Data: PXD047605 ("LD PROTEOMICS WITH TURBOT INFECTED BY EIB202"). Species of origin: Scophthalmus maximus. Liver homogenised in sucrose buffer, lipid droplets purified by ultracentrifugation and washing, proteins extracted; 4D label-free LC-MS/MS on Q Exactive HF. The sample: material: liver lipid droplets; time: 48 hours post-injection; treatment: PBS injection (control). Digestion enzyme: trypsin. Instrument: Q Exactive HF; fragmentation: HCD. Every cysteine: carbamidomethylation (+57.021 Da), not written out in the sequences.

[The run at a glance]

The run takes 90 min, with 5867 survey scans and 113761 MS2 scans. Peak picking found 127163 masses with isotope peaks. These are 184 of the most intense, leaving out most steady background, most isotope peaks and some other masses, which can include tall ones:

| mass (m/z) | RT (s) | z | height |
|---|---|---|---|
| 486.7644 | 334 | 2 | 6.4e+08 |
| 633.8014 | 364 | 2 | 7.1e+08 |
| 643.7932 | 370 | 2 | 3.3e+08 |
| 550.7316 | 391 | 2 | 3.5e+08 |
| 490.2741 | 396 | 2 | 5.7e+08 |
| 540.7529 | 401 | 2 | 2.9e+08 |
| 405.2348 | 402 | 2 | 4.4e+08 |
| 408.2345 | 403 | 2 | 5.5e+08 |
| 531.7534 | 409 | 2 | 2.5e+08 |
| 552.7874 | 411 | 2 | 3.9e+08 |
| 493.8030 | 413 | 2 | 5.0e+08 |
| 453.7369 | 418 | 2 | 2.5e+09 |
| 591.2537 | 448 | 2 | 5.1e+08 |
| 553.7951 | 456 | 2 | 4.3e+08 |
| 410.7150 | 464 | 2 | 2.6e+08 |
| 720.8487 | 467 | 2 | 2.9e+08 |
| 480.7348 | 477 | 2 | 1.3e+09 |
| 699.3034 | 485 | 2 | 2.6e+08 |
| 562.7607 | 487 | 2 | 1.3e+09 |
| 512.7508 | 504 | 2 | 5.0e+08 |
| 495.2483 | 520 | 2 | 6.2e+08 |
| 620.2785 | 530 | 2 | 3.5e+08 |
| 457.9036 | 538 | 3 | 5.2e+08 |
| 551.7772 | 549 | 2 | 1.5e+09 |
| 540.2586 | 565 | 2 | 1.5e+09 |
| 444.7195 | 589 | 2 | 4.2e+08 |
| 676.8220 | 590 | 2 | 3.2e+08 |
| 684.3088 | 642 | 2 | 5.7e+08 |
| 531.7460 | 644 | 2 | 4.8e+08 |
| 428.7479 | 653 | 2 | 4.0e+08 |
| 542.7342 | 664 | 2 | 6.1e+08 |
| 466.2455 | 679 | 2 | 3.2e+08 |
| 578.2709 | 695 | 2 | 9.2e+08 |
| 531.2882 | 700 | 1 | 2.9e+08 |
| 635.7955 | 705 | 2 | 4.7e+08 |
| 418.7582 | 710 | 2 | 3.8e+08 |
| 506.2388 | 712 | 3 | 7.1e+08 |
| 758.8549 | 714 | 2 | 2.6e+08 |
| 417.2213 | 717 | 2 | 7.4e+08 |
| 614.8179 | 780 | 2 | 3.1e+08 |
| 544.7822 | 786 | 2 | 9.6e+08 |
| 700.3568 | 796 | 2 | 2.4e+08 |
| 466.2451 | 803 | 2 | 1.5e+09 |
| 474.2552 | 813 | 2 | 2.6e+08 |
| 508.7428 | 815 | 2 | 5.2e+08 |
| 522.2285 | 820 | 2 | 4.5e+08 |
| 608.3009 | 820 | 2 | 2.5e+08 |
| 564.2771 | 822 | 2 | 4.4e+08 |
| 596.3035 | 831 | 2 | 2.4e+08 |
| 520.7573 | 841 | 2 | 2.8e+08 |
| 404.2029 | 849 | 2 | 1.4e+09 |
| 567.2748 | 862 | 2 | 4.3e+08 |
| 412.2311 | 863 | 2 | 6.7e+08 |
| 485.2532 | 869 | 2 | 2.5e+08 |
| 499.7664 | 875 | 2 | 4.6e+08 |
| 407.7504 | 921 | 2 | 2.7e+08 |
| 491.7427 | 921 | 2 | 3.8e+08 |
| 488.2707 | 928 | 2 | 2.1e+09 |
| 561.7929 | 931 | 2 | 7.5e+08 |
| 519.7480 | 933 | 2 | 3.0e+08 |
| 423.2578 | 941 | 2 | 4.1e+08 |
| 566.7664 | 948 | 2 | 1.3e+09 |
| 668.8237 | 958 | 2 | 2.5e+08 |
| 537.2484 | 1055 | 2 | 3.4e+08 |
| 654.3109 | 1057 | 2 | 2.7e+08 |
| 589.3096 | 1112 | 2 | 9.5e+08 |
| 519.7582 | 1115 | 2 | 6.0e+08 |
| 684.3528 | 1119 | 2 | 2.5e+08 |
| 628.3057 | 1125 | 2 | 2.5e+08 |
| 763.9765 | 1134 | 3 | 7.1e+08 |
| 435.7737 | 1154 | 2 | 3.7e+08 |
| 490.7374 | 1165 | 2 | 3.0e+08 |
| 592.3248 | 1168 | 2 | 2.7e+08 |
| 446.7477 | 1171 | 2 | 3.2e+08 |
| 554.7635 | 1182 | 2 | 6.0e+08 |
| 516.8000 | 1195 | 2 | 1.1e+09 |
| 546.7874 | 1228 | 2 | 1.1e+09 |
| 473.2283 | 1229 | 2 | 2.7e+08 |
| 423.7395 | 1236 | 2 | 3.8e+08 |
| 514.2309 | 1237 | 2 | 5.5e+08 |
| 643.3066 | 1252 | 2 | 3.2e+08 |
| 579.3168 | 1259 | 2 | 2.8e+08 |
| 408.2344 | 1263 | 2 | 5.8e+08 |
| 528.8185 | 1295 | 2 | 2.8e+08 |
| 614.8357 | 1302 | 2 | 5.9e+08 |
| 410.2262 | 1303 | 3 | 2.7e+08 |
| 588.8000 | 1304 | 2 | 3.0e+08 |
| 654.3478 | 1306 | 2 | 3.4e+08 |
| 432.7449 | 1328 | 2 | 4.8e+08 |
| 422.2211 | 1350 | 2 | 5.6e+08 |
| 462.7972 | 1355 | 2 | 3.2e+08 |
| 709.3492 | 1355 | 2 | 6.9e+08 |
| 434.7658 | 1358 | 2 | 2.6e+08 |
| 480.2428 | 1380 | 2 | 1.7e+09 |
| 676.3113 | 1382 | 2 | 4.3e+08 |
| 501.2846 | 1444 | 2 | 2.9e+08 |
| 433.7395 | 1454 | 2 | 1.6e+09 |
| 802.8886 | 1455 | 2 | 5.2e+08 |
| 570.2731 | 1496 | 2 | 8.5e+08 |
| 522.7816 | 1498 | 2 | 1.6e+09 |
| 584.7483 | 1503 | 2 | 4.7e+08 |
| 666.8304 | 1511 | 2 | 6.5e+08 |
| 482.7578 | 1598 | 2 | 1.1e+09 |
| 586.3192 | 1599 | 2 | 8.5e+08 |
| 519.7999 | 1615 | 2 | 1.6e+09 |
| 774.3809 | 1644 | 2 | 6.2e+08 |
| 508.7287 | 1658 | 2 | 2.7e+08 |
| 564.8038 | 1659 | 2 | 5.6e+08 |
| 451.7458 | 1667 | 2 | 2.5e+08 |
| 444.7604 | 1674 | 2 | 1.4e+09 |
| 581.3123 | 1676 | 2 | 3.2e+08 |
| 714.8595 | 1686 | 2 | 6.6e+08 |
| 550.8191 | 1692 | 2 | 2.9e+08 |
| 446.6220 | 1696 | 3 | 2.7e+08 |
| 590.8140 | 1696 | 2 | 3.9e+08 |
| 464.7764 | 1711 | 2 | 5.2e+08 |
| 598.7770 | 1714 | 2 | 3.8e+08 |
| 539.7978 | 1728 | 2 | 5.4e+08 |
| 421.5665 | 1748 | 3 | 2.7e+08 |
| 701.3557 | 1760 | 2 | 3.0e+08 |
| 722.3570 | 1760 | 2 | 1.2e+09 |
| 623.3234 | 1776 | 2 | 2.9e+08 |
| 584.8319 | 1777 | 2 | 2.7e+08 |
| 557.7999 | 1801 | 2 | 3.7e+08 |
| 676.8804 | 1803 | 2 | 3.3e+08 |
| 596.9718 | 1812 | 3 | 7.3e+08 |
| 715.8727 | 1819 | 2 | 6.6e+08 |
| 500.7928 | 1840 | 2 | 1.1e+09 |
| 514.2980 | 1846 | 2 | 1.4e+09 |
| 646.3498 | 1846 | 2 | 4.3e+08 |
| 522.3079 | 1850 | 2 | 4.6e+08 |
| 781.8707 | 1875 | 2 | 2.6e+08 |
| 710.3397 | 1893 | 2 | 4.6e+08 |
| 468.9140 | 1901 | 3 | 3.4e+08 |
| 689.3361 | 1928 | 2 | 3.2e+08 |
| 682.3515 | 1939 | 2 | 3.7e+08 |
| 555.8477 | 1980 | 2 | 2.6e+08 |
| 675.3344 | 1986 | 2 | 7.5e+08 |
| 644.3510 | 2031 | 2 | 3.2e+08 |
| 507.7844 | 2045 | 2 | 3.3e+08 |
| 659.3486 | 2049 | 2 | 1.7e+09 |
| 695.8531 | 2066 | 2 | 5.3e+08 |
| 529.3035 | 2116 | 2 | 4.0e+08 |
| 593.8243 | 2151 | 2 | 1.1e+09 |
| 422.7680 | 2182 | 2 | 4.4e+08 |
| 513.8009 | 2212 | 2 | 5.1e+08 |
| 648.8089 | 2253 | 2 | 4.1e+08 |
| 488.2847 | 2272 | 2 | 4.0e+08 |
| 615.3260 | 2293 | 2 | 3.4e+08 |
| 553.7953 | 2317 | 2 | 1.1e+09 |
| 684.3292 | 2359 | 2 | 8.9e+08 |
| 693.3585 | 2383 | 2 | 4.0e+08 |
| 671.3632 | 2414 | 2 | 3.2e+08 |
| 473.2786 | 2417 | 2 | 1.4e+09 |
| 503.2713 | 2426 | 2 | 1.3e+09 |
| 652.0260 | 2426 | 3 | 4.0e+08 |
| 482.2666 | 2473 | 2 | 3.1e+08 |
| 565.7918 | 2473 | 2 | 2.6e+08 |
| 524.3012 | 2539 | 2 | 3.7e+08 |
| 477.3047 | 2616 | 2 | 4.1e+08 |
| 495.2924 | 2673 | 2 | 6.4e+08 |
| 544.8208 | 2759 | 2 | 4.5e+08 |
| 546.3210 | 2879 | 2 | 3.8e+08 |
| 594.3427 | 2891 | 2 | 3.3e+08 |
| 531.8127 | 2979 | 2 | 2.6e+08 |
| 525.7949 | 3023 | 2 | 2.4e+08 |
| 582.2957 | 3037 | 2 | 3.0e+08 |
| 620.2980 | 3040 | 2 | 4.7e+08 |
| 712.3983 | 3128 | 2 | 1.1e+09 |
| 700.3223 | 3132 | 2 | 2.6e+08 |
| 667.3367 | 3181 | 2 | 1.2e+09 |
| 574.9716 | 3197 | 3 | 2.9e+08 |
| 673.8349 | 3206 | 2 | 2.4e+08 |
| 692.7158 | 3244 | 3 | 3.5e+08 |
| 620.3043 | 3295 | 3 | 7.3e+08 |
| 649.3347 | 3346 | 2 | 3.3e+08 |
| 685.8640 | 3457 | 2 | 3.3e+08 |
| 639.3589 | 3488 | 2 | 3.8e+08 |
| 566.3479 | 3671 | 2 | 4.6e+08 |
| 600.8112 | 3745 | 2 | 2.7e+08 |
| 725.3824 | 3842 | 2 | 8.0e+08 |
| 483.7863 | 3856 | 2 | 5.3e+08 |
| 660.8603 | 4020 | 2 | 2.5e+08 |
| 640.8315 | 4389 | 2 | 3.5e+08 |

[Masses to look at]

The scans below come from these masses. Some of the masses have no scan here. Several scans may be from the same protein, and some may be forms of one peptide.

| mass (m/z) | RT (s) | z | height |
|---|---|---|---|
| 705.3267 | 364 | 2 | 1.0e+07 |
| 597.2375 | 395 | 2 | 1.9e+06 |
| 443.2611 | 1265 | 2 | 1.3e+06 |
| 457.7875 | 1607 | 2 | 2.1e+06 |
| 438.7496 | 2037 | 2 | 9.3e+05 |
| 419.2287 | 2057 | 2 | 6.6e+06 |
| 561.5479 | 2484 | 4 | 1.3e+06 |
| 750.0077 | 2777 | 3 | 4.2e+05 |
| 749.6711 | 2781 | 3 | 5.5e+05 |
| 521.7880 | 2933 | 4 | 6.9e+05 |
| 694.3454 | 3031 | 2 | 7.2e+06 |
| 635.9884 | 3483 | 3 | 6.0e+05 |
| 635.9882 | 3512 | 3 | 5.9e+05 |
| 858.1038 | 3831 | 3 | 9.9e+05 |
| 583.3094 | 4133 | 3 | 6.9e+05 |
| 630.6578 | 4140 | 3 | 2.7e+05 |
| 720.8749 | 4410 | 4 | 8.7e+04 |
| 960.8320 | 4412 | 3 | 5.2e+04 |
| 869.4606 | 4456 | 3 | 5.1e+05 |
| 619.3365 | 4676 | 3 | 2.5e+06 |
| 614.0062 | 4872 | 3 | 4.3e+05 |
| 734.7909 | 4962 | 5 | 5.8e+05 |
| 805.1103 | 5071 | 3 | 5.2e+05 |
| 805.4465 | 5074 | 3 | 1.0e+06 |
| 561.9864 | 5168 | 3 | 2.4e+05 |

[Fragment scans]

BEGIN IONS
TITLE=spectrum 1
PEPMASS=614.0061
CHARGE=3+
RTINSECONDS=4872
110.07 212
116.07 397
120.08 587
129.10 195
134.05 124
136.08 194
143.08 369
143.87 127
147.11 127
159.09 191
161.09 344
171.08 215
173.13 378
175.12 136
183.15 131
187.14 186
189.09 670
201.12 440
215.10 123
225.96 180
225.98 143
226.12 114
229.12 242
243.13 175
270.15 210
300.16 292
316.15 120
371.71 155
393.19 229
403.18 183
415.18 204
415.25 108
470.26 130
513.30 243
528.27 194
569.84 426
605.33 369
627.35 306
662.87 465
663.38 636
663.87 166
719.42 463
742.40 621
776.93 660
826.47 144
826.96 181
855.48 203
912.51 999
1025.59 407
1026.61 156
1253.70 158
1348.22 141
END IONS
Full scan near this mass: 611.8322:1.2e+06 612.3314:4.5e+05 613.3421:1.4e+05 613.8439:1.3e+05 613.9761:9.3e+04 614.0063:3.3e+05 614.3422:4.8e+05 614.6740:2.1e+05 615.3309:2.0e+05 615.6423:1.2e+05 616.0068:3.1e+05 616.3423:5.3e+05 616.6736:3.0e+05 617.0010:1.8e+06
Fragment ions:
- 175.12: y1 +R
- 393.19: y3 +MS
- 742.40: y6 +HLV
- 371.71: y6++
- 855.48: y7 +L
- 912.51: y8 +G
- 1025.59: y9 +L
- 513.30: y9++
- 569.84: y10++ +L
- 1253.70: y11 +D
- 627.35: y11++
- 662.87: y12++ +A
- 719.42: y13++ +L
- 776.93: y14++ +D
- 826.47: y15++ +V
- 189.09: b2 +ST
- 403.18: b4 +VD
- 171.08: b2-H2O
- 270.15: b3-H2O
- 161.09: a2
- 173.13: int(TV-CO)
- 201.12: int(TV)
- 215.10: int(VD)
- 229.12: int(DL)
- 300.16: int(DLA)
- 415.18: int(DLAD)
- 110.07: imm H
- 663.38: y12++ 13C
- 826.96: y15++ 13C
Leading candidate: STVDLADLLGLHLVMSR [high]

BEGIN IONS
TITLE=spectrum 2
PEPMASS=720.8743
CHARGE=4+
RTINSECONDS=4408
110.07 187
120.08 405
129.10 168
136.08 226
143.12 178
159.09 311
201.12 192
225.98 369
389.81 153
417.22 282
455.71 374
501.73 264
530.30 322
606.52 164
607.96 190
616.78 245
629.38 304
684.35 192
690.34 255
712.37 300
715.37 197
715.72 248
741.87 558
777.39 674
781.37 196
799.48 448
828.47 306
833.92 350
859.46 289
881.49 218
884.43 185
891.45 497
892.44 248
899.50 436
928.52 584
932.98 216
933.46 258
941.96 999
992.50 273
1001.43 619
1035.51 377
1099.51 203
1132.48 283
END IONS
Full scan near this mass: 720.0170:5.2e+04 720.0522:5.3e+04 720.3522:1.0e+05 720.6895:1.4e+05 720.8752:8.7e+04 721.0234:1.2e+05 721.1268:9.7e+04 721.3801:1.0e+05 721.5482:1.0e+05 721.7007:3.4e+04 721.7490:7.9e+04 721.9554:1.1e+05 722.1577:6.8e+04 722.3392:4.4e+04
Fragment ions:
- 684.35: y12++
- 741.87: y13++ +D
- 777.39: y14++ +A
- 833.92: y15++ +L
- 891.45: y16++ +D
- 941.96: y17++ +T
- 828.47: b9
- 899.50: b10 +A
- 129.10: y1-H2O
- 933.46: y17-NH3++
- 881.49: b10-H2O
- 992.50: b20-NH3++
- 120.08: imm F
- 136.08: imm Y
Leading candidate: LPFGGVGTVAVTDLADAYRPTPLDGYSK [fairly high]

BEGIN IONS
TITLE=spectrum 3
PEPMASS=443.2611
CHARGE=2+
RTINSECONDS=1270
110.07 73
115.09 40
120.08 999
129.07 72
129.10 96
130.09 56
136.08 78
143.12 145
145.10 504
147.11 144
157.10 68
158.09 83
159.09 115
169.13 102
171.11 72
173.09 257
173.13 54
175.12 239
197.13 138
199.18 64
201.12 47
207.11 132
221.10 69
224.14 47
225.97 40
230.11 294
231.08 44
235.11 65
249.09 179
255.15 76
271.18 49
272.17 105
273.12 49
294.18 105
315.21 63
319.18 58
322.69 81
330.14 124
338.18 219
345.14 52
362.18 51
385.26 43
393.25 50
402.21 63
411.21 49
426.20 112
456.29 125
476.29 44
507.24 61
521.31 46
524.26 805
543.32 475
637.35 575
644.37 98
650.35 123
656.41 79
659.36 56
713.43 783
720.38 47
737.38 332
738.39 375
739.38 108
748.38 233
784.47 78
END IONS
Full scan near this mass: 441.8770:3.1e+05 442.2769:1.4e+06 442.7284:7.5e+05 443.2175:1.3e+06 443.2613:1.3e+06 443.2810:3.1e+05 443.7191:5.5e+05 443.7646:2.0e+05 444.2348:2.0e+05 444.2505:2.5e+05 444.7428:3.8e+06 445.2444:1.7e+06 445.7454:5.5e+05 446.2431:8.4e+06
Fragment ions:
- 175.12: y1 +R
- 272.17: y2 +P
- 385.26: y3 +L
- 456.29: y4 +A
- 543.32: y5 +S
- 656.41: y6 +L
- 713.43: y7 +G
- 784.47: y8 +A
- 173.09: b2 +TA
- 230.11: b3 +G
- 158.09: y1-NH3
- 255.15: y2-NH3
- 145.10: a2
Leading candidate: TAGLSALPR [high]

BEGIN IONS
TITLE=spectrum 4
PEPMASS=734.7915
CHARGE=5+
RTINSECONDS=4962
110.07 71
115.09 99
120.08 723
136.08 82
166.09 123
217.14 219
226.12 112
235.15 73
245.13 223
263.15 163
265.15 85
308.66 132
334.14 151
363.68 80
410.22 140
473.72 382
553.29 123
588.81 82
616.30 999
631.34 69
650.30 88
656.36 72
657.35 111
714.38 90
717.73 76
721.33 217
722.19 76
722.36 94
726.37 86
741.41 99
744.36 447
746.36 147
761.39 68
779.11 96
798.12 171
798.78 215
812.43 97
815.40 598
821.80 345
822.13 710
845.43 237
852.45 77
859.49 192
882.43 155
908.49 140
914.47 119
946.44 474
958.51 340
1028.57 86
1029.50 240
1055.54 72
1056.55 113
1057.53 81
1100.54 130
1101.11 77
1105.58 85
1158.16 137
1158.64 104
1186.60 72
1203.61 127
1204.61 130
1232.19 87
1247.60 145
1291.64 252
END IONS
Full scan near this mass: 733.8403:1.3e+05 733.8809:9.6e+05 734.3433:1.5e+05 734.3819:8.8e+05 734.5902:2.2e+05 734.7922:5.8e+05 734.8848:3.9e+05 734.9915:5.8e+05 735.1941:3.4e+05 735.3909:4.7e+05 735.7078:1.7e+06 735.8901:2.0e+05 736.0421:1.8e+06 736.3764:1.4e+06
Fragment ions: no assignments
Leading candidate: unidentified
Seems to contain ions of: MLVGMVDVIFADVAQPDQTR, charge 3, m/z 735.71; its peaks: b2 245.13, y5 616.30, y6 744.36, b7 746.36, y7 815.40, b8 845.43, y8 914.47, b9 958.51, y9 1029.50, y10 1100.54, b10 1105.58, y11 1247.60, b12 1291.64

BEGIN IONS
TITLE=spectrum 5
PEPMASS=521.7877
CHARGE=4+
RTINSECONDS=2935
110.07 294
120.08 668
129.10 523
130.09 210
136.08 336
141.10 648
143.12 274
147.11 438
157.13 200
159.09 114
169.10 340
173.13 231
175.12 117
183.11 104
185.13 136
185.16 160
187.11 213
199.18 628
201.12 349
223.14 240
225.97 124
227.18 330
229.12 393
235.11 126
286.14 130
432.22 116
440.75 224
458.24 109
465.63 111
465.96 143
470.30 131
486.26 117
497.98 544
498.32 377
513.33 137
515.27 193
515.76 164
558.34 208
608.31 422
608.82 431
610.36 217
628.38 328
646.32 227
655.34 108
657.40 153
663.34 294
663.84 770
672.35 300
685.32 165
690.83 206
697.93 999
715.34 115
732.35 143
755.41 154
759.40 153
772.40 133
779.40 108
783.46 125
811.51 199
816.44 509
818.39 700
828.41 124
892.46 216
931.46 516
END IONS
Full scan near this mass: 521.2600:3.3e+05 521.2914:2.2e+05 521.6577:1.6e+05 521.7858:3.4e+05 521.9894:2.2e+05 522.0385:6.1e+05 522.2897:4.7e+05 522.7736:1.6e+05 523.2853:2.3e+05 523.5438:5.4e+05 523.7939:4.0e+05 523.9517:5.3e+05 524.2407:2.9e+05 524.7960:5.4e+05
Fragment ions:
- 147.11: y1 +K
- 755.41: y6
- 892.46: y7 +H
- 515.27: y8++ +H
- 608.31: y10++ +SV
- 672.35: y11++ +Q
- 486.26: y12+++ +L
- 772.40: y13++ +S
- 470.30: b4
- 129.10: y1-H2O
- 130.09: y1-NH3
- 663.34: y11-H2O++
- 663.84: y11-NH3++
- 610.36: b6-H2O
- 110.07: imm H
- 120.08: imm F
- 608.82: y10++ 13C
Leading candidate: KLDLASLQSVHHFVQSFK [high]

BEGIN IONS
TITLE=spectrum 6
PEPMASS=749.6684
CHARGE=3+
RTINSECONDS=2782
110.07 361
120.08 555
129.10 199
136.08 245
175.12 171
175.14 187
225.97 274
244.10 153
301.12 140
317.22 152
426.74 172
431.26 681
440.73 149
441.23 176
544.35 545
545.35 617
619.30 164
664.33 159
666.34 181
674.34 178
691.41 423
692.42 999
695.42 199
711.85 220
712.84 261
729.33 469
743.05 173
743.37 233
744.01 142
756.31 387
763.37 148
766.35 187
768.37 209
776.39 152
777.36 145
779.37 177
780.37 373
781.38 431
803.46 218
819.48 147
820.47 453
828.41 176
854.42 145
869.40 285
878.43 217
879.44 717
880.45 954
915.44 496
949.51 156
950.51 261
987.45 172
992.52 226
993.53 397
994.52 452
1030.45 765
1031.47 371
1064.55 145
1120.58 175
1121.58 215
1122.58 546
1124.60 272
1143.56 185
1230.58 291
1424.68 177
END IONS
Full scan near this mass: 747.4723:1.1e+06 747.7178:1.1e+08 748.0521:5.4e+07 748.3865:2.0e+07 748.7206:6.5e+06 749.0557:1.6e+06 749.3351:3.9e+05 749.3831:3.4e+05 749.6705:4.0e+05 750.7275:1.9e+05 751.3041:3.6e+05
Fragment ions:
- 175.12: y1 +R
- 729.33: y5
- 828.41: y6 +V
- 915.44: y7 +S
- 1030.45: y8 +D
- 1143.56: y9 +L
- 1230.58: y10 +S
- 756.31: b7
- 869.40: b8 +I
- 110.07: imm H
- 120.08: imm F
- 136.08: imm Y
Leading candidate: GNHDAFNIM[Oxidation]SLDSVNNYYR via the M+1 peak [high]

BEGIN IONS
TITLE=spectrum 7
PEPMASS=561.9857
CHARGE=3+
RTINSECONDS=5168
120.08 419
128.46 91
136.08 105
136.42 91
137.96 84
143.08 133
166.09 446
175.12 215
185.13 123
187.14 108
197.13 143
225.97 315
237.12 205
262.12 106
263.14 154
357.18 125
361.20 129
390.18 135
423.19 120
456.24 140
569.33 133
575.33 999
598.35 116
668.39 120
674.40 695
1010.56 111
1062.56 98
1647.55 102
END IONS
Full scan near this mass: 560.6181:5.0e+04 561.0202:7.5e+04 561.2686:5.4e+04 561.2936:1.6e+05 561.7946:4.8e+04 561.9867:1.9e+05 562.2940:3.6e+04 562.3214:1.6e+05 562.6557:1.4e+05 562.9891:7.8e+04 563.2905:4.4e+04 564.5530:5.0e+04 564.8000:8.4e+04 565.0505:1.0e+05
Fragment ions:
- 175.12: y1 +R
- 361.20: y2 +W
- 575.33: y4 +TL
- 674.40: y5 +V
- 143.08: b2 +AA
- 357.18: b4 +VD
- 456.24: b5 +V
- 569.33: b6 +I
- 668.39: b7 +V
- 1010.56: b10 +DNL
Leading candidate: AAVDVIVDNLVTLWR [high]

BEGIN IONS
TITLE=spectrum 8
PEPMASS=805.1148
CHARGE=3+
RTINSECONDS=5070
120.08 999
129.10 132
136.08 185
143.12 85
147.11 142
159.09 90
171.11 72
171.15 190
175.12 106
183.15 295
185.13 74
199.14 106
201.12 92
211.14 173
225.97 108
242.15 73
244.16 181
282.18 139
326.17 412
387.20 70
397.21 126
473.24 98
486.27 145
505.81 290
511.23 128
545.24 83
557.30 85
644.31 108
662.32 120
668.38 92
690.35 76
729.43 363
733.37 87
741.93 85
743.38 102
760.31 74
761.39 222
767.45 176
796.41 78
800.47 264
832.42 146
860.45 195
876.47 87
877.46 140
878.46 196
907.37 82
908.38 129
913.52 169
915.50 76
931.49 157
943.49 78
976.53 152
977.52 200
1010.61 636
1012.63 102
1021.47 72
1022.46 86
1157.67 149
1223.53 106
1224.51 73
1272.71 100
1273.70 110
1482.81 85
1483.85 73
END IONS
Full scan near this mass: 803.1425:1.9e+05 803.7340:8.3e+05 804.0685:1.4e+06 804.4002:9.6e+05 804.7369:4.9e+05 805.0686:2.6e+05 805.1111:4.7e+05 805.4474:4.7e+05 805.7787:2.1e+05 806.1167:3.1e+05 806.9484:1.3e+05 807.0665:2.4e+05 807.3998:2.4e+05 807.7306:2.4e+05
Fragment ions:
- 147.11: y1 +K
- 244.16: y2 +P
- 729.43: y7
- 800.47: y8 +A
- 1010.61: y10 +PI
- 505.81: y10++
- 1157.67: y11 +F
- 1272.71: y12 +D
- 741.93: y14++ +PI
- 199.14: b2 +VV
- 690.35: b7
- 761.39: b8 +A
- 860.45: b9 +V
- 931.49: b10 +A
- 129.10: y1-H2O
- 486.27: b5-H2O
- 743.38: b8-H2O
- 171.15: a2
- 143.12: int(AV-CO)
- 171.11: int(AV)
- 183.15: int(PI-CO)
- 185.13: int(IA)
- 211.14: int(PI)
- 242.15: int(AAV)
- 282.18: int(API)
- 326.17: int(PID)
- 387.20: int(APAF)
- 397.21: int(APID)
- 473.24: int(PIDF)
- 120.08: imm F
Leading candidate: VVSFADAAVAPIDFPIAPAFAVPK [high]

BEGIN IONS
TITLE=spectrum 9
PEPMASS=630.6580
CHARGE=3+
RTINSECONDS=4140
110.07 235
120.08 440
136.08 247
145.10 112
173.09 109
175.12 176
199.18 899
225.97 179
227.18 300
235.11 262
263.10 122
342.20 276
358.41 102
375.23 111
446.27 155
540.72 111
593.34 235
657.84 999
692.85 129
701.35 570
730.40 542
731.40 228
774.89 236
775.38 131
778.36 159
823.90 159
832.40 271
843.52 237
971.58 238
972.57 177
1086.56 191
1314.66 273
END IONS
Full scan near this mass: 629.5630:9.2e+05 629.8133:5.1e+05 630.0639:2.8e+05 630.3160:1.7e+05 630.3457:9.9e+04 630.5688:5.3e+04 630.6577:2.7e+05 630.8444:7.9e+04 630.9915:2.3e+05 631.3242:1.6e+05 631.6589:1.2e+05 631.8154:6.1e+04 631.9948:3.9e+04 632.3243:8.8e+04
Fragment ions:
- 175.12: y1 +R
- 375.23: y3 +SL
- 446.27: y4 +A
- 593.34: y5 +F
- 730.40: y6 +H
- 1086.56: y9 +DQI
- 1314.66: y11 +PM
- 657.84: y11++
- 701.35: y12++ +S
- 774.89: y13++ +F
- 832.40: y14++ +D
- 227.18: b2 +IL
- 342.20: b3 +D
- 692.85: y12-NH3++
- 199.18: a2
- 235.11: int(FS)
- 263.10: int(DF)
- 110.07: imm H
- 120.08: imm F
Leading candidate: ILDFSPMDQIHFASLR [high]

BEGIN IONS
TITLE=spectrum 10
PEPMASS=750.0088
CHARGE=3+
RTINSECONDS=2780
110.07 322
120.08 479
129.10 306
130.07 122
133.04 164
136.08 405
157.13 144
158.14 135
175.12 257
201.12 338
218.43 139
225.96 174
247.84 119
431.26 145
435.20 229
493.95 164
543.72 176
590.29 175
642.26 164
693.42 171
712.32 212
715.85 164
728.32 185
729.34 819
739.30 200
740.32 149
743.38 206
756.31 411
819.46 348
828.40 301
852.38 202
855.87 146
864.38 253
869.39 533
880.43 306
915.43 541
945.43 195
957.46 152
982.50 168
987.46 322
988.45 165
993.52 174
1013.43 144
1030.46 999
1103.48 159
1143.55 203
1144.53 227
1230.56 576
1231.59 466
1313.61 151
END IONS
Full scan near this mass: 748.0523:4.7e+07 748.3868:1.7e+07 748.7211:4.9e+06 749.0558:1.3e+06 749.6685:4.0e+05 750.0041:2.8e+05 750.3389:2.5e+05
Fragment ions:
- 175.12: y1 +R
- 729.34: y5
- 828.40: y6 +V
- 915.43: y7 +S
- 1030.46: y8 +D
- 1143.55: y9 +L
- 1230.56: y10 +S
- 642.26: b6
- 756.31: b7 +N
- 869.39: b8 +I
- 435.20: b8++
- 1103.48: b10 +M[Oxidation]S
- 712.32: y5-NH3
- 1013.43: y8-NH3
- 1313.61: y11-CH4SO
- 543.72: b10-NH3++
- 864.38: b16-H2O++
- 201.12: int(SL)
- 110.07: imm H
- 120.08: imm F
- 136.08: imm Y
Leading candidate: GNHDAFNIM[Oxidation]SLDSVNNYYR via the M+2 peak [high]

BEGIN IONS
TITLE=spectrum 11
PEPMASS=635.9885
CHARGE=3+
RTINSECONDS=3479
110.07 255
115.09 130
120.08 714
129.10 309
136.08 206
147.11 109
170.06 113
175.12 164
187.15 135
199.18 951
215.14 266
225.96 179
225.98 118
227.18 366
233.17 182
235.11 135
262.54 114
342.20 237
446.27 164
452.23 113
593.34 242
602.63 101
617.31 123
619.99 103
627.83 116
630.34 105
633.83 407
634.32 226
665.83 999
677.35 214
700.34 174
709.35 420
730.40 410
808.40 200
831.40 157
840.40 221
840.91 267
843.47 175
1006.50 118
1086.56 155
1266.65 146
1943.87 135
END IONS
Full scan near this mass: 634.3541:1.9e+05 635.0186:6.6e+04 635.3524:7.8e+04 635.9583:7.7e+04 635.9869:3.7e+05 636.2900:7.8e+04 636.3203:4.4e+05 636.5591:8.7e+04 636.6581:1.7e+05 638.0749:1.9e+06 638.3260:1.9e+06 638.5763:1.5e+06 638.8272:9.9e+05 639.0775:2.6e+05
Against scan 9, this peptide measures about 15.99 Da heavier. The peaks in common include that scan's b2, b3, y1, y4, y5, y6 and y9. Shifted by that mass, divided by the ion's charge: scan 9's y11++ to 665.83, y12++ to 709.35, y14++ to 840.40.
Fragment ions:
- 175.12: y1 +R
- 446.27: y4 +ASL
- 593.34: y5 +F
- 730.40: y6 +H
- 1086.56: y9 +DQI
- 617.31: y10++ +M[Oxidation]
- 665.83: y11++ +P
- 709.35: y12++ +S
- 840.40: y14++ +DF
- 227.18: b2 +IL
- 342.20: b3 +D
- 633.83: y11-CH4SO++
- 677.35: y12-CH4SO++
- 700.34: y12-H2O++
- 808.40: y14-CH4SO++
- 831.40: y14-H2O++
- 199.18: a2
- 235.11: int(FS)
- 110.07: imm H
- 120.08: imm F
- 840.91: y14++ 13C
Leading candidate: ILDFSPM[Oxidation]DQIHFASLR [high]

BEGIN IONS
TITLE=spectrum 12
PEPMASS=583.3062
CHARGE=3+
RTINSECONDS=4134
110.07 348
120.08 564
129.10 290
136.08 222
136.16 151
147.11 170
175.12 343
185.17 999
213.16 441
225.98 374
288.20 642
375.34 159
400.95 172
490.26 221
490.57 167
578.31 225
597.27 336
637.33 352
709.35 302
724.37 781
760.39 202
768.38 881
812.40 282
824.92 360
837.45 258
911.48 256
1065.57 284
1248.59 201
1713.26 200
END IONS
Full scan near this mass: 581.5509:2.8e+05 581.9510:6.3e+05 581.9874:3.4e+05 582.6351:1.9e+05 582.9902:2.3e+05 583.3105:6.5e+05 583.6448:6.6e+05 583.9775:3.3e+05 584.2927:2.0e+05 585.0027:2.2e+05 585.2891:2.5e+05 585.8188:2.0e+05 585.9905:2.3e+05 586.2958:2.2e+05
Fragment ions:
- 175.12: y1 +R
- 288.20: y2 +L
- 490.26: y4 +SD
- 637.33: y5 +F
- 724.37: y6 +S
- 837.45: y7 +L
- 1065.57: y9 +DL
- 768.38: y13++
- 824.92: y14++ +L
- 213.16: b2 +VL
- 185.17: a2
- 110.07: imm H
- 120.08: imm F
Leading candidate: VLAFDHDLLSFSDLR [high]

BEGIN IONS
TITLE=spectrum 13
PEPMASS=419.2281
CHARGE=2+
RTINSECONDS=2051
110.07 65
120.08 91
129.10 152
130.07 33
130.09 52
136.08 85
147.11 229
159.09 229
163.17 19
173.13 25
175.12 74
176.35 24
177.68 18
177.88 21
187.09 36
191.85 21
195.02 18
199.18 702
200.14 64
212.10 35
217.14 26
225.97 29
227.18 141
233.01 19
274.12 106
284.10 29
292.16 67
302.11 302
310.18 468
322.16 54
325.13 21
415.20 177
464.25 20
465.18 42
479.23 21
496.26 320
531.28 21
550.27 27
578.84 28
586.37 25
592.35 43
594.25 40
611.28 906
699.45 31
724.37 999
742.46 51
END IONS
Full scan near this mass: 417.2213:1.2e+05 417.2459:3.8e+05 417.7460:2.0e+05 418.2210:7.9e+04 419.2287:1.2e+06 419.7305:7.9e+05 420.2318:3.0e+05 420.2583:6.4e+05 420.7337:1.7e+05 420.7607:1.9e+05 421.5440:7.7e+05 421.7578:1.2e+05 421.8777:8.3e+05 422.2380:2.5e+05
Fragment ions: no assignments
Leading candidate: no confident match

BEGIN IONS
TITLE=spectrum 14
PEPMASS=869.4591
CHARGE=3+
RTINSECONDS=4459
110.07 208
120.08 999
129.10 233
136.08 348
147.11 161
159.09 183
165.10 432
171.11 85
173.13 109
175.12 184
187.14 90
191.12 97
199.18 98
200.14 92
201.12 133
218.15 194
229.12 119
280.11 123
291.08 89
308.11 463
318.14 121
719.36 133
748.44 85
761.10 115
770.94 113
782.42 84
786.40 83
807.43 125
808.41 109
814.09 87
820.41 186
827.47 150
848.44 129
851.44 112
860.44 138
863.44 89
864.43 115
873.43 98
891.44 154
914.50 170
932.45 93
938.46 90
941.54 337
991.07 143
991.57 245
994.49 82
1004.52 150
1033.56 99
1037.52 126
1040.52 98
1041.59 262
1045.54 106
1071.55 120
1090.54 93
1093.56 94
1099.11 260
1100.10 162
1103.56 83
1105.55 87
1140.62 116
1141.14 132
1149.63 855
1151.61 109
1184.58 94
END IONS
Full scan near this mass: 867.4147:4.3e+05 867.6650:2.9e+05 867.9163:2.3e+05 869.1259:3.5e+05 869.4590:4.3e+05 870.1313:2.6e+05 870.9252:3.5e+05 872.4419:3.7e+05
Fragment ions:
- 147.11: y1 +K
- 218.15: y2 +A
- 719.36: y7
- 820.41: y8 +T
- 891.44: y9 +A
- 1004.52: y10 +L
- 770.94: y15++
- 827.47: y16++ +I
- 941.54: y18++ +EV
- 991.07: y19++ +V
- 1041.59: y20++ +T
- 1099.11: y21++ +D
- 1149.63: y22++ +T
- 308.11: b2 +FC
- 129.10: y1-H2O
- 200.14: y2-H2O
- 201.12: y2-NH3
- 873.43: y9-H2O
- 1140.62: y22-H2O++
- 1141.14: y22-NH3++
- 280.11: a2
- 863.44: p-NH3+++
- 229.12: int(VE)
- 120.08: imm F
- 991.57: y19++ 13C
Leading candidate: FCTDTVEVIRPALVLATGDLTDAK via the M+1 peak [high]

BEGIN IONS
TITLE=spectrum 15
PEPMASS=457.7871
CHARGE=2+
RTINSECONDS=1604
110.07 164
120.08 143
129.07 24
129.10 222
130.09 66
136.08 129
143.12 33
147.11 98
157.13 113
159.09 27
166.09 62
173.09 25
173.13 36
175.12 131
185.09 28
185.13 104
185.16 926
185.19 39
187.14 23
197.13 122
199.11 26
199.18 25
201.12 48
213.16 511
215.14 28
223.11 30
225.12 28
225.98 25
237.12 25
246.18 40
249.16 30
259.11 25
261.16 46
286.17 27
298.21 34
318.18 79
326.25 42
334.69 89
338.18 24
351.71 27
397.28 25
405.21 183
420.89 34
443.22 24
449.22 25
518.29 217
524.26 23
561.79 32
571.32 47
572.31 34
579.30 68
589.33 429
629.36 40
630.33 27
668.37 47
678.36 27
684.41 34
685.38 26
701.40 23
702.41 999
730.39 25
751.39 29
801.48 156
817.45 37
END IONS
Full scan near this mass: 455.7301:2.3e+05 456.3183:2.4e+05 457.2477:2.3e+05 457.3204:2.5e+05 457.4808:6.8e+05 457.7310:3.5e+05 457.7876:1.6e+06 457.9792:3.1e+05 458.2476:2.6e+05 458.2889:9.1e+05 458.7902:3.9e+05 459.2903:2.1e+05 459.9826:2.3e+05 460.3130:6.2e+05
Fragment ions:
- 147.11: y1 +K
- 261.16: y2 +N
- 318.18: y3 +G
- 405.21: y4 +S
- 518.29: y5 +L
- 589.33: y6 +A
- 702.41: y7 +I
- 351.71: y7++
- 801.48: y8 +V
- 213.16: b2 +IV
- 326.25: b3 +I
- 397.28: b4 +A
- 129.10: y1-H2O
- 130.09: y1-NH3
- 571.32: y6-H2O
- 572.31: y6-NH3
- 286.17: y6-H2O++
- 684.41: y7-H2O
- 185.16: a2
- 173.13: int(LS-CO)
- 201.12: int(LS)
- 298.21: int(IAL)
Leading candidate: IVIALSGNK [high]

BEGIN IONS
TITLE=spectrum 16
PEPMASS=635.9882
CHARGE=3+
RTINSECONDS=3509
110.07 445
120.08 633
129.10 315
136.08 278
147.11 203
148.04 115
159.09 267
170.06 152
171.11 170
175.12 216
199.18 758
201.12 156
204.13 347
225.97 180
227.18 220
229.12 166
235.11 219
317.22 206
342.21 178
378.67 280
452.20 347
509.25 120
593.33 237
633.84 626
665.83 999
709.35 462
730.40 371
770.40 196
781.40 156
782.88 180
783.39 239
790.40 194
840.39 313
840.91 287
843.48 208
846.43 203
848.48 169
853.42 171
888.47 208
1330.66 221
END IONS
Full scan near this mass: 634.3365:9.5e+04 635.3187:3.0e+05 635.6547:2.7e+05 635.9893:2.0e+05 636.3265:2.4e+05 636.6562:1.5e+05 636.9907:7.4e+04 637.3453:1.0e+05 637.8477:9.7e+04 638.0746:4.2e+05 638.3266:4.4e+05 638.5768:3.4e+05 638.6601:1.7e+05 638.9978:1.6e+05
The same precursor as scan 11 and at about the same time. Recurring here: that scan's b2, b3, y1, y6, y11++, y12++ and y14++.
Fragment ions:
- 175.12: y1 +R
- 730.40: y6
- 843.48: y7 +I
- 1330.66: y11
- 665.83: y11++
- 709.35: y12++ +S
- 782.88: y13++ +F
- 840.39: y14++ +D
- 227.18: b2 +IL
- 342.21: b3 +D
- 633.84: y11-CH4SO++
- 199.18: a2
- 201.12: int(SL)
- 229.12: int(LD)
- 235.11: int(FS)
- 110.07: imm H
- 120.08: imm F
Leading candidate: ILDFSPM[Oxidation]DQIHFASLR [high]

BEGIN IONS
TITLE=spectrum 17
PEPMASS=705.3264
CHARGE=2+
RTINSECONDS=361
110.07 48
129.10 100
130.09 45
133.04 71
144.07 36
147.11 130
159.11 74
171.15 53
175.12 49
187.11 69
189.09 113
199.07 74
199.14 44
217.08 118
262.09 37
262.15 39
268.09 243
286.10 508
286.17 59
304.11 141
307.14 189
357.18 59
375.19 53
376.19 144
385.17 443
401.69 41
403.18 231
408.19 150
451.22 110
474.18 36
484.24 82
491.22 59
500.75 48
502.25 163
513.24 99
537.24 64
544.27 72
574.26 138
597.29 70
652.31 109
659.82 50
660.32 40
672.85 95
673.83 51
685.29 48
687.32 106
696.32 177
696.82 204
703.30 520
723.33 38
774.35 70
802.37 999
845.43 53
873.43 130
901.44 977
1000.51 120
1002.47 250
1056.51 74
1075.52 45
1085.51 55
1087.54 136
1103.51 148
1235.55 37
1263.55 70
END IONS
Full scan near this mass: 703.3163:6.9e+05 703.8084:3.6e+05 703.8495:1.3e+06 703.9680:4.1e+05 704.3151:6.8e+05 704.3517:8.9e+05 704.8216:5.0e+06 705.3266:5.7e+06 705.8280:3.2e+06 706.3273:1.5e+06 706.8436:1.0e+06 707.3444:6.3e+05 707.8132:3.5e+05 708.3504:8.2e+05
Fragment ions:
- 147.11: y1 +K
- 307.14: y2 +C
- 408.19: y3 +T
- 537.24: y4 +E
- 723.33: y6 +SV
- 687.32: b5
- 774.35: b6 +S
- 873.43: b7 +V
- 1002.47: b8 +E
- 1103.51: b9 +T
- 1263.55: b10 +C
- 129.10: y1-H2O
- 130.09: y1-NH3
- 1235.55: y10-H2O
- 1085.51: b9-H2O
- 845.43: a7
- 1075.52: a9
- 696.32: p-H2O++
- 696.82: p-NH3++
- 133.04: imm C(cam)
Leading candidate: RQCLESVETCK [high]

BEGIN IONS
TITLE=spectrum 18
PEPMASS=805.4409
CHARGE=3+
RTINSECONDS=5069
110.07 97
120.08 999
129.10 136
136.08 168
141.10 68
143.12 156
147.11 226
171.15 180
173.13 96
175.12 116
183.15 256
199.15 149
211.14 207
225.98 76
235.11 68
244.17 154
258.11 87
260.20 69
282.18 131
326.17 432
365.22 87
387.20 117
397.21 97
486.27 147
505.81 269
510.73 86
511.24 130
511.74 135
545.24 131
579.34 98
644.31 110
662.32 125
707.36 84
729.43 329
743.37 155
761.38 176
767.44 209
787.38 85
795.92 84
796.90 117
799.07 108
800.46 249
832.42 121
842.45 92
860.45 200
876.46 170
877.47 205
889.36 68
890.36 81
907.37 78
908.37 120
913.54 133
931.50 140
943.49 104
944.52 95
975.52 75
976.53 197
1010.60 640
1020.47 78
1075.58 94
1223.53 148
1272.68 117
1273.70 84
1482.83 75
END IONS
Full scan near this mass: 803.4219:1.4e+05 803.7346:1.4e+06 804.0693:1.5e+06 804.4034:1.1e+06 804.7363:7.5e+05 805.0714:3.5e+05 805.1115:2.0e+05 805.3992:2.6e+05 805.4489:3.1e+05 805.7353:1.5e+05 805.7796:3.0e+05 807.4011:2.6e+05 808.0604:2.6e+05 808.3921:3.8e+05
Fragment ions:
- 147.11: y1 +K
- 244.17: y2 +P
- 729.43: y7
- 365.22: y7++
- 800.46: y8 +A
- 913.54: y9 +I
- 1010.60: y10 +P
- 505.81: y10++
- 579.34: y11++ +F
- 1272.68: y12 +D
- 1482.83: y14 +PI
- 199.15: b2 +VV
- 761.38: b8
- 860.45: b9 +V
- 931.50: b10 +A
- 129.10: y1-H2O
- 486.27: b5-H2O
- 743.37: b8-H2O
- 842.45: b9-H2O
- 171.15: a2
- 183.15: int(PI-CO)
- 211.14: int(PI)
- 235.11: int(SF)
- 258.11: int(ADA)
- 282.18: int(API)
- 326.17: int(PID)
- 397.21: int(APID)
- 120.08: imm F
Leading candidate: VVSFADAAVAPIDFPIAPAFAVPK via the M+1 peak [high]

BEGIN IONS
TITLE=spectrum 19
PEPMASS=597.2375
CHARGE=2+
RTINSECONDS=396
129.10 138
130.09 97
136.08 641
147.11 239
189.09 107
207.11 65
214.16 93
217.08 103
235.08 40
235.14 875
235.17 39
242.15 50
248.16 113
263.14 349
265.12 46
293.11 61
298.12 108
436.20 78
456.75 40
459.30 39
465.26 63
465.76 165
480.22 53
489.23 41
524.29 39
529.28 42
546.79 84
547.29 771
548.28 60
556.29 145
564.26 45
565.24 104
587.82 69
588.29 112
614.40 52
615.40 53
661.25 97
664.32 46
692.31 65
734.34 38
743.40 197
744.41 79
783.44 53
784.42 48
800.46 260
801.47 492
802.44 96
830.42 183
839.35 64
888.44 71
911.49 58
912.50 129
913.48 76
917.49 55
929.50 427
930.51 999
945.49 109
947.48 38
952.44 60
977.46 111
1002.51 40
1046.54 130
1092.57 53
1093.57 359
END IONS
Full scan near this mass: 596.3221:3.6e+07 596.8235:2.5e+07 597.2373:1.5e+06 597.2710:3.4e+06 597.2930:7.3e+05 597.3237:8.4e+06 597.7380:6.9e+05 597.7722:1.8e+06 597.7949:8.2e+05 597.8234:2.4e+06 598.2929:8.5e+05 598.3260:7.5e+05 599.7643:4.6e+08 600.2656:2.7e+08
Fragment ions:
- 436.20: y3 +TCR
- 565.24: y4 +E
- 664.32: y5 +V
Leading candidate: [Gln->pyro-Glu]-QCSGNVETCR [very low]
Looks chimeric with: VYEGERPLTK, charge 2, m/z 596.32; its peaks: y1 147.11, y2 248.16, b2 263.14, y5 614.40, b6 734.34, y7 800.46, y8 929.50, y9 1092.57

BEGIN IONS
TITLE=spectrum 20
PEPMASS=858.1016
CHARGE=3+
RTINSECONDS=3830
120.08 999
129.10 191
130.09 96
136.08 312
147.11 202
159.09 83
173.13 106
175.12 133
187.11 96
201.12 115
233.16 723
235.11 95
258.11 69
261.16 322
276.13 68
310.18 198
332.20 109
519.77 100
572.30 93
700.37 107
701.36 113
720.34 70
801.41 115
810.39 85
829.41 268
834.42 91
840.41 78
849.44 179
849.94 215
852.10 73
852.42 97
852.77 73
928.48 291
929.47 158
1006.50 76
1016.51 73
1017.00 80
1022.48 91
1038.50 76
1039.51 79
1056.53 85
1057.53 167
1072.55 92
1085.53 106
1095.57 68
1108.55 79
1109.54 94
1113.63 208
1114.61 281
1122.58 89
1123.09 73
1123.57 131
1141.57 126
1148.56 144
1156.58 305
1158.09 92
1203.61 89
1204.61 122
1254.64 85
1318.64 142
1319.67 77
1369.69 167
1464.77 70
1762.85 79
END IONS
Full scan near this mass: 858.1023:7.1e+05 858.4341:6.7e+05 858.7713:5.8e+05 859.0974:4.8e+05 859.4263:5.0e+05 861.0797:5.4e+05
Fragment ions: no assignments
Leading candidate: no reliable match

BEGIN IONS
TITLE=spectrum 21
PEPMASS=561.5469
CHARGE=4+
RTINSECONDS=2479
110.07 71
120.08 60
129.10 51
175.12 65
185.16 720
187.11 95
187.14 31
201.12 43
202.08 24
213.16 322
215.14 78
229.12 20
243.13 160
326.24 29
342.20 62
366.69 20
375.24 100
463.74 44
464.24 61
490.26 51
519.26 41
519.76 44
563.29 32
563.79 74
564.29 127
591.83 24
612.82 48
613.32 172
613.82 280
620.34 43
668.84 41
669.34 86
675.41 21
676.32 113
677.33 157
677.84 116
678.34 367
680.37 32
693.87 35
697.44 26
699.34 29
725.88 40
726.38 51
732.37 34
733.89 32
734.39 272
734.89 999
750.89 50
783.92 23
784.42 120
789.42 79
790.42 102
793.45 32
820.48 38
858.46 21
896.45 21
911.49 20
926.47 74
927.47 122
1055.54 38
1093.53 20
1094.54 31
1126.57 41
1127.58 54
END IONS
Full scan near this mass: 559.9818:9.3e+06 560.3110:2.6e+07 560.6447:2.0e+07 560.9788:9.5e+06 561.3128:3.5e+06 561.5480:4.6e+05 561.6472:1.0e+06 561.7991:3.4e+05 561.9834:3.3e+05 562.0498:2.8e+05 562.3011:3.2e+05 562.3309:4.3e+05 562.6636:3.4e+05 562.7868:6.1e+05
Fragment ions: no assignments
Leading candidate: no reliable match

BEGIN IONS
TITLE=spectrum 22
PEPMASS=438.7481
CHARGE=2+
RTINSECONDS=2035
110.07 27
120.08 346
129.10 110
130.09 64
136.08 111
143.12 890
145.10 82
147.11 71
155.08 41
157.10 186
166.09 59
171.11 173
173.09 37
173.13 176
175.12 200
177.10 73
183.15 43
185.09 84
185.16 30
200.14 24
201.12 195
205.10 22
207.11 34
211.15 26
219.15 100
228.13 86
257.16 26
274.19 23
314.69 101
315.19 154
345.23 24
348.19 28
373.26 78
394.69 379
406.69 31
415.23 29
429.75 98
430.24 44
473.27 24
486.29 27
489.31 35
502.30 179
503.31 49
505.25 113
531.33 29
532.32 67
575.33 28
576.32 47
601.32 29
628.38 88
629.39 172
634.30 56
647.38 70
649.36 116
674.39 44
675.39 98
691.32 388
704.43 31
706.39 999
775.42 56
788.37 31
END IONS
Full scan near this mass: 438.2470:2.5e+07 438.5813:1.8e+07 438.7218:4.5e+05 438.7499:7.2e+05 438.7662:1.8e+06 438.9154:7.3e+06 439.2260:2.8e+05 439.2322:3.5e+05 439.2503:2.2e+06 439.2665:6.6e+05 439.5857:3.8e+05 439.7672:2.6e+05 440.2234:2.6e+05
Fragment ions:
- 175.12: y1 +R
- 274.19: y2 +V
- 373.26: y3 +V
- 502.30: y4 +E
- 649.36: y5 +F
- 706.39: y6 +G
- 171.11: b2 +GI
- 228.13: b3 +G
- 257.16: y2-NH3
- 143.12: a2
- 200.14: a3
- 429.75: p-H2O++
- 430.24: p-NH3++
- 177.10: int(GF-CO)
- 205.10: int(GF)
- 120.08: imm F
Leading candidate: GIGFEVVR [fairly high]

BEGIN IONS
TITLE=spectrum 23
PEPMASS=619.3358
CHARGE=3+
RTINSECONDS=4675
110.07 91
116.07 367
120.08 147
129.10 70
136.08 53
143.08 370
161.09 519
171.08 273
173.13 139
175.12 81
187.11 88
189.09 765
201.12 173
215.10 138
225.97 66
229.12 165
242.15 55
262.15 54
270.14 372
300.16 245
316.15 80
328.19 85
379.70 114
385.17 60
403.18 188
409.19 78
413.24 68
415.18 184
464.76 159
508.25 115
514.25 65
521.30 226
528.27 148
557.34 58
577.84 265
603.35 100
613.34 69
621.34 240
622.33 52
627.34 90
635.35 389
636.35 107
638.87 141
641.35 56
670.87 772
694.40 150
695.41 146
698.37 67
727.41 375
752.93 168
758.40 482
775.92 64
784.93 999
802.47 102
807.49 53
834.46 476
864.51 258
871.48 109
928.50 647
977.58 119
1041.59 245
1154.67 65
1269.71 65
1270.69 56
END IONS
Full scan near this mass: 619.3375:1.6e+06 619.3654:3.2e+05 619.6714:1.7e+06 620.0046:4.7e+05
Relative to scan 1, this peptide measures about 15.99 Da heavier. Recurring here: scan 1's b2, b4 and y1. Moved by the same mass, divided by the ion's charge: that scan's y3 to 409.19, y6 to 758.40, y6++ to 379.70, y7 to 871.48, y9 to 1041.59.
Fragment ions:
- 175.12: y1 +R
- 262.15: y2 +S
- 409.19: y3 +M[Oxidation]
- 508.25: y4 +V
- 621.34: y5 +L
- 758.40: y6 +H
- 379.70: y6++
- 871.48: y7 +L
- 464.76: y8++ +G
- 1041.59: y9 +L
- 521.30: y9++
- 1154.67: y10 +L
- 577.84: y10++
- 635.35: y11++ +D
- 670.87: y12++ +A
- 727.41: y13++ +L
- 784.93: y14++ +D
- 834.46: y15++ +V
- 189.09: b2 +ST
- 403.18: b4 +VD
- 928.50: b9
- 557.34: y5-CH4SO
- 694.40: y6-CH4SO
- 807.49: y7-CH4SO
- 864.51: y8-CH4SO
- 977.58: y9-CH4SO
- 603.35: y11-CH4SO++
- 638.87: y12-CH4SO++
- 695.41: y13-CH4SO++
- 752.93: y14-CH4SO++
- 775.92: y14-H2O++
- 802.47: y15-CH4SO++
- 171.08: b2-H2O
- 270.14: b3-H2O
- 385.17: b4-H2O
- 161.09: a2
- 613.34: p-H2O+++
- 173.13: int(TV-CO)
- 187.11: int(VD-CO)
- 201.12: int(TV)
- 215.10: int(VD)
- 229.12: int(DL)
- 300.16: int(DLA)
- 316.15: int(TVD)
- 328.19: int(VDL)
- 413.24: int(LADL)
- 415.18: int(DLAD)
- 110.07: imm H
Leading candidate: STVDLADLLGLHLVM[Oxidation]SR [high]

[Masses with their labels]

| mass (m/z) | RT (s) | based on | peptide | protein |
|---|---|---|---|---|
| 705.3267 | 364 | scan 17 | RQCLESVETCK | Voltage-gated delayed rectifier potassium channel KCNH4 (A0A6A4S4Q1) |
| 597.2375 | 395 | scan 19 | [Gln->pyro-Glu]-QCSGNVETCR (only a guess) | Voltage-gated delayed rectifier potassium channel KCNH4 (A0A6A4S4Q1), if the peptide is right |
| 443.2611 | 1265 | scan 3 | TAGLSALPR | FITM2 |
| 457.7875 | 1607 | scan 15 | IVIALSGNK | a variant or close relative of Voltage-gated delayed rectifier potassium channel KCNH4 (A0A6A4S4Q1) |
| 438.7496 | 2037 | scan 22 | GIGFEVVR | Dehydrogenase/reductase SDR family member on chromosome X-like (A0A2U9CA90) |
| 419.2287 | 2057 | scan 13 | unknown | - |
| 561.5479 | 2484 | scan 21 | unknown | - |
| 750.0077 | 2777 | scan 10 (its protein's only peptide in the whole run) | GNHDAFNIM[Oxidation]SLDSVNNYYR via the M+2 peak | tmem62 (rests on one peptide) |
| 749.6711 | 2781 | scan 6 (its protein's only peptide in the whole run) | GNHDAFNIM[Oxidation]SLDSVNNYYR via the M+1 peak | tmem62 (rests on one peptide) |
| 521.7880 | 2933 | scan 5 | KLDLASLQSVHHFVQSFK | Dehydrogenase/reductase SDR family member on chromosome X-like (A0A2U9CA90) |
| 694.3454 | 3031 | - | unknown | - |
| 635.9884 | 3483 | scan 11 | ILDFSPM[Oxidation]DQIHFASLR | Protein RRP5 homolog (A0A2U9BQ26) |
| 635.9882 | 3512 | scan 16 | ILDFSPM[Oxidation]DQIHFASLR | Protein RRP5 homolog (A0A2U9BQ26) |
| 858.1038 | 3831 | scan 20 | unknown | - |
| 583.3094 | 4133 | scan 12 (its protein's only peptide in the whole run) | VLAFDHDLLSFSDLR | tmem62 (rests on one peptide) |
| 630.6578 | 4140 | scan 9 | ILDFSPMDQIHFASLR | Protein RRP5 homolog (A0A2U9BQ26) |
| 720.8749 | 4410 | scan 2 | LPFGGVGTVAVTDLADAYRPTPLDGYSK | Protein RRP5 homolog (A0A2U9BQ26) |
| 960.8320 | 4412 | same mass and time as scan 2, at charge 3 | LPFGGVGTVAVTDLADAYRPTPLDGYSK | Protein RRP5 homolog (A0A2U9BQ26) |
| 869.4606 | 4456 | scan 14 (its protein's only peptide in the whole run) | FCTDTVEVIRPALVLATGDLTDAK via the M+1 peak | tmem62 (rests on one peptide) |
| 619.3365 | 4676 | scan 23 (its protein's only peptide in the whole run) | STVDLADLLGLHLVM[Oxidation]SR | BOS complex subunit TMEM147 (A0A6A4TPH8) (rests on one peptide) |
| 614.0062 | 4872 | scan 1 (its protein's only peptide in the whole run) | STVDLADLLGLHLVMSR | BOS complex subunit TMEM147 (A0A6A4TPH8) (rests on one peptide) |
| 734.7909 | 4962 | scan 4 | unknown | - |
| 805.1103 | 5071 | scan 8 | VVSFADAAVAPIDFPIAPAFAVPK | Cell adhesion molecule DSCAM (A0A6A4SU01) |
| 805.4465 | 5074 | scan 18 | VVSFADAAVAPIDFPIAPAFAVPK via the M+1 peak | Cell adhesion molecule DSCAM (A0A6A4SU01) |
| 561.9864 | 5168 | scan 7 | AAVDVIVDNLVTLWR | FITM2 |

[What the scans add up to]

- Scans 2, 9, 11 and 16: 2 peptides of Protein RRP5 homolog (SMAX5B_001798, A0A2U9BQ26). These scans cover residues 420-435 and 1232-1259 of its 1818 residues.
- Scans 3 and 7: 2 peptides of Fat storage inducing transmembrane protein 2 (FITM2, A0A8D3B9C7). These scans cover residues 13-27 and 188-196 of its 270 residues.
- Scans 5 and 22: 2 peptides of Dehydrogenase/reductase SDR family member on chromosome X-like (SMAX5B_018253, A0A2U9CA90). These scans cover residues 110-117 and 156-173 of its 346 residues.
- Scans 6, 10, 12 and 14: 3 peptides of Transmembrane protein 62 (tmem62, A0A2U9CJQ3). These scans cover residues 85-108, 145-163 and 296-310 of its 642 residues.
- Scans 15 and 17: 2 peptides of Voltage-gated delayed rectifier potassium channel KCNH4 (F2P81_022365, A0A6A4S4Q1) or of its close relatives. Scan 19 may belong here too.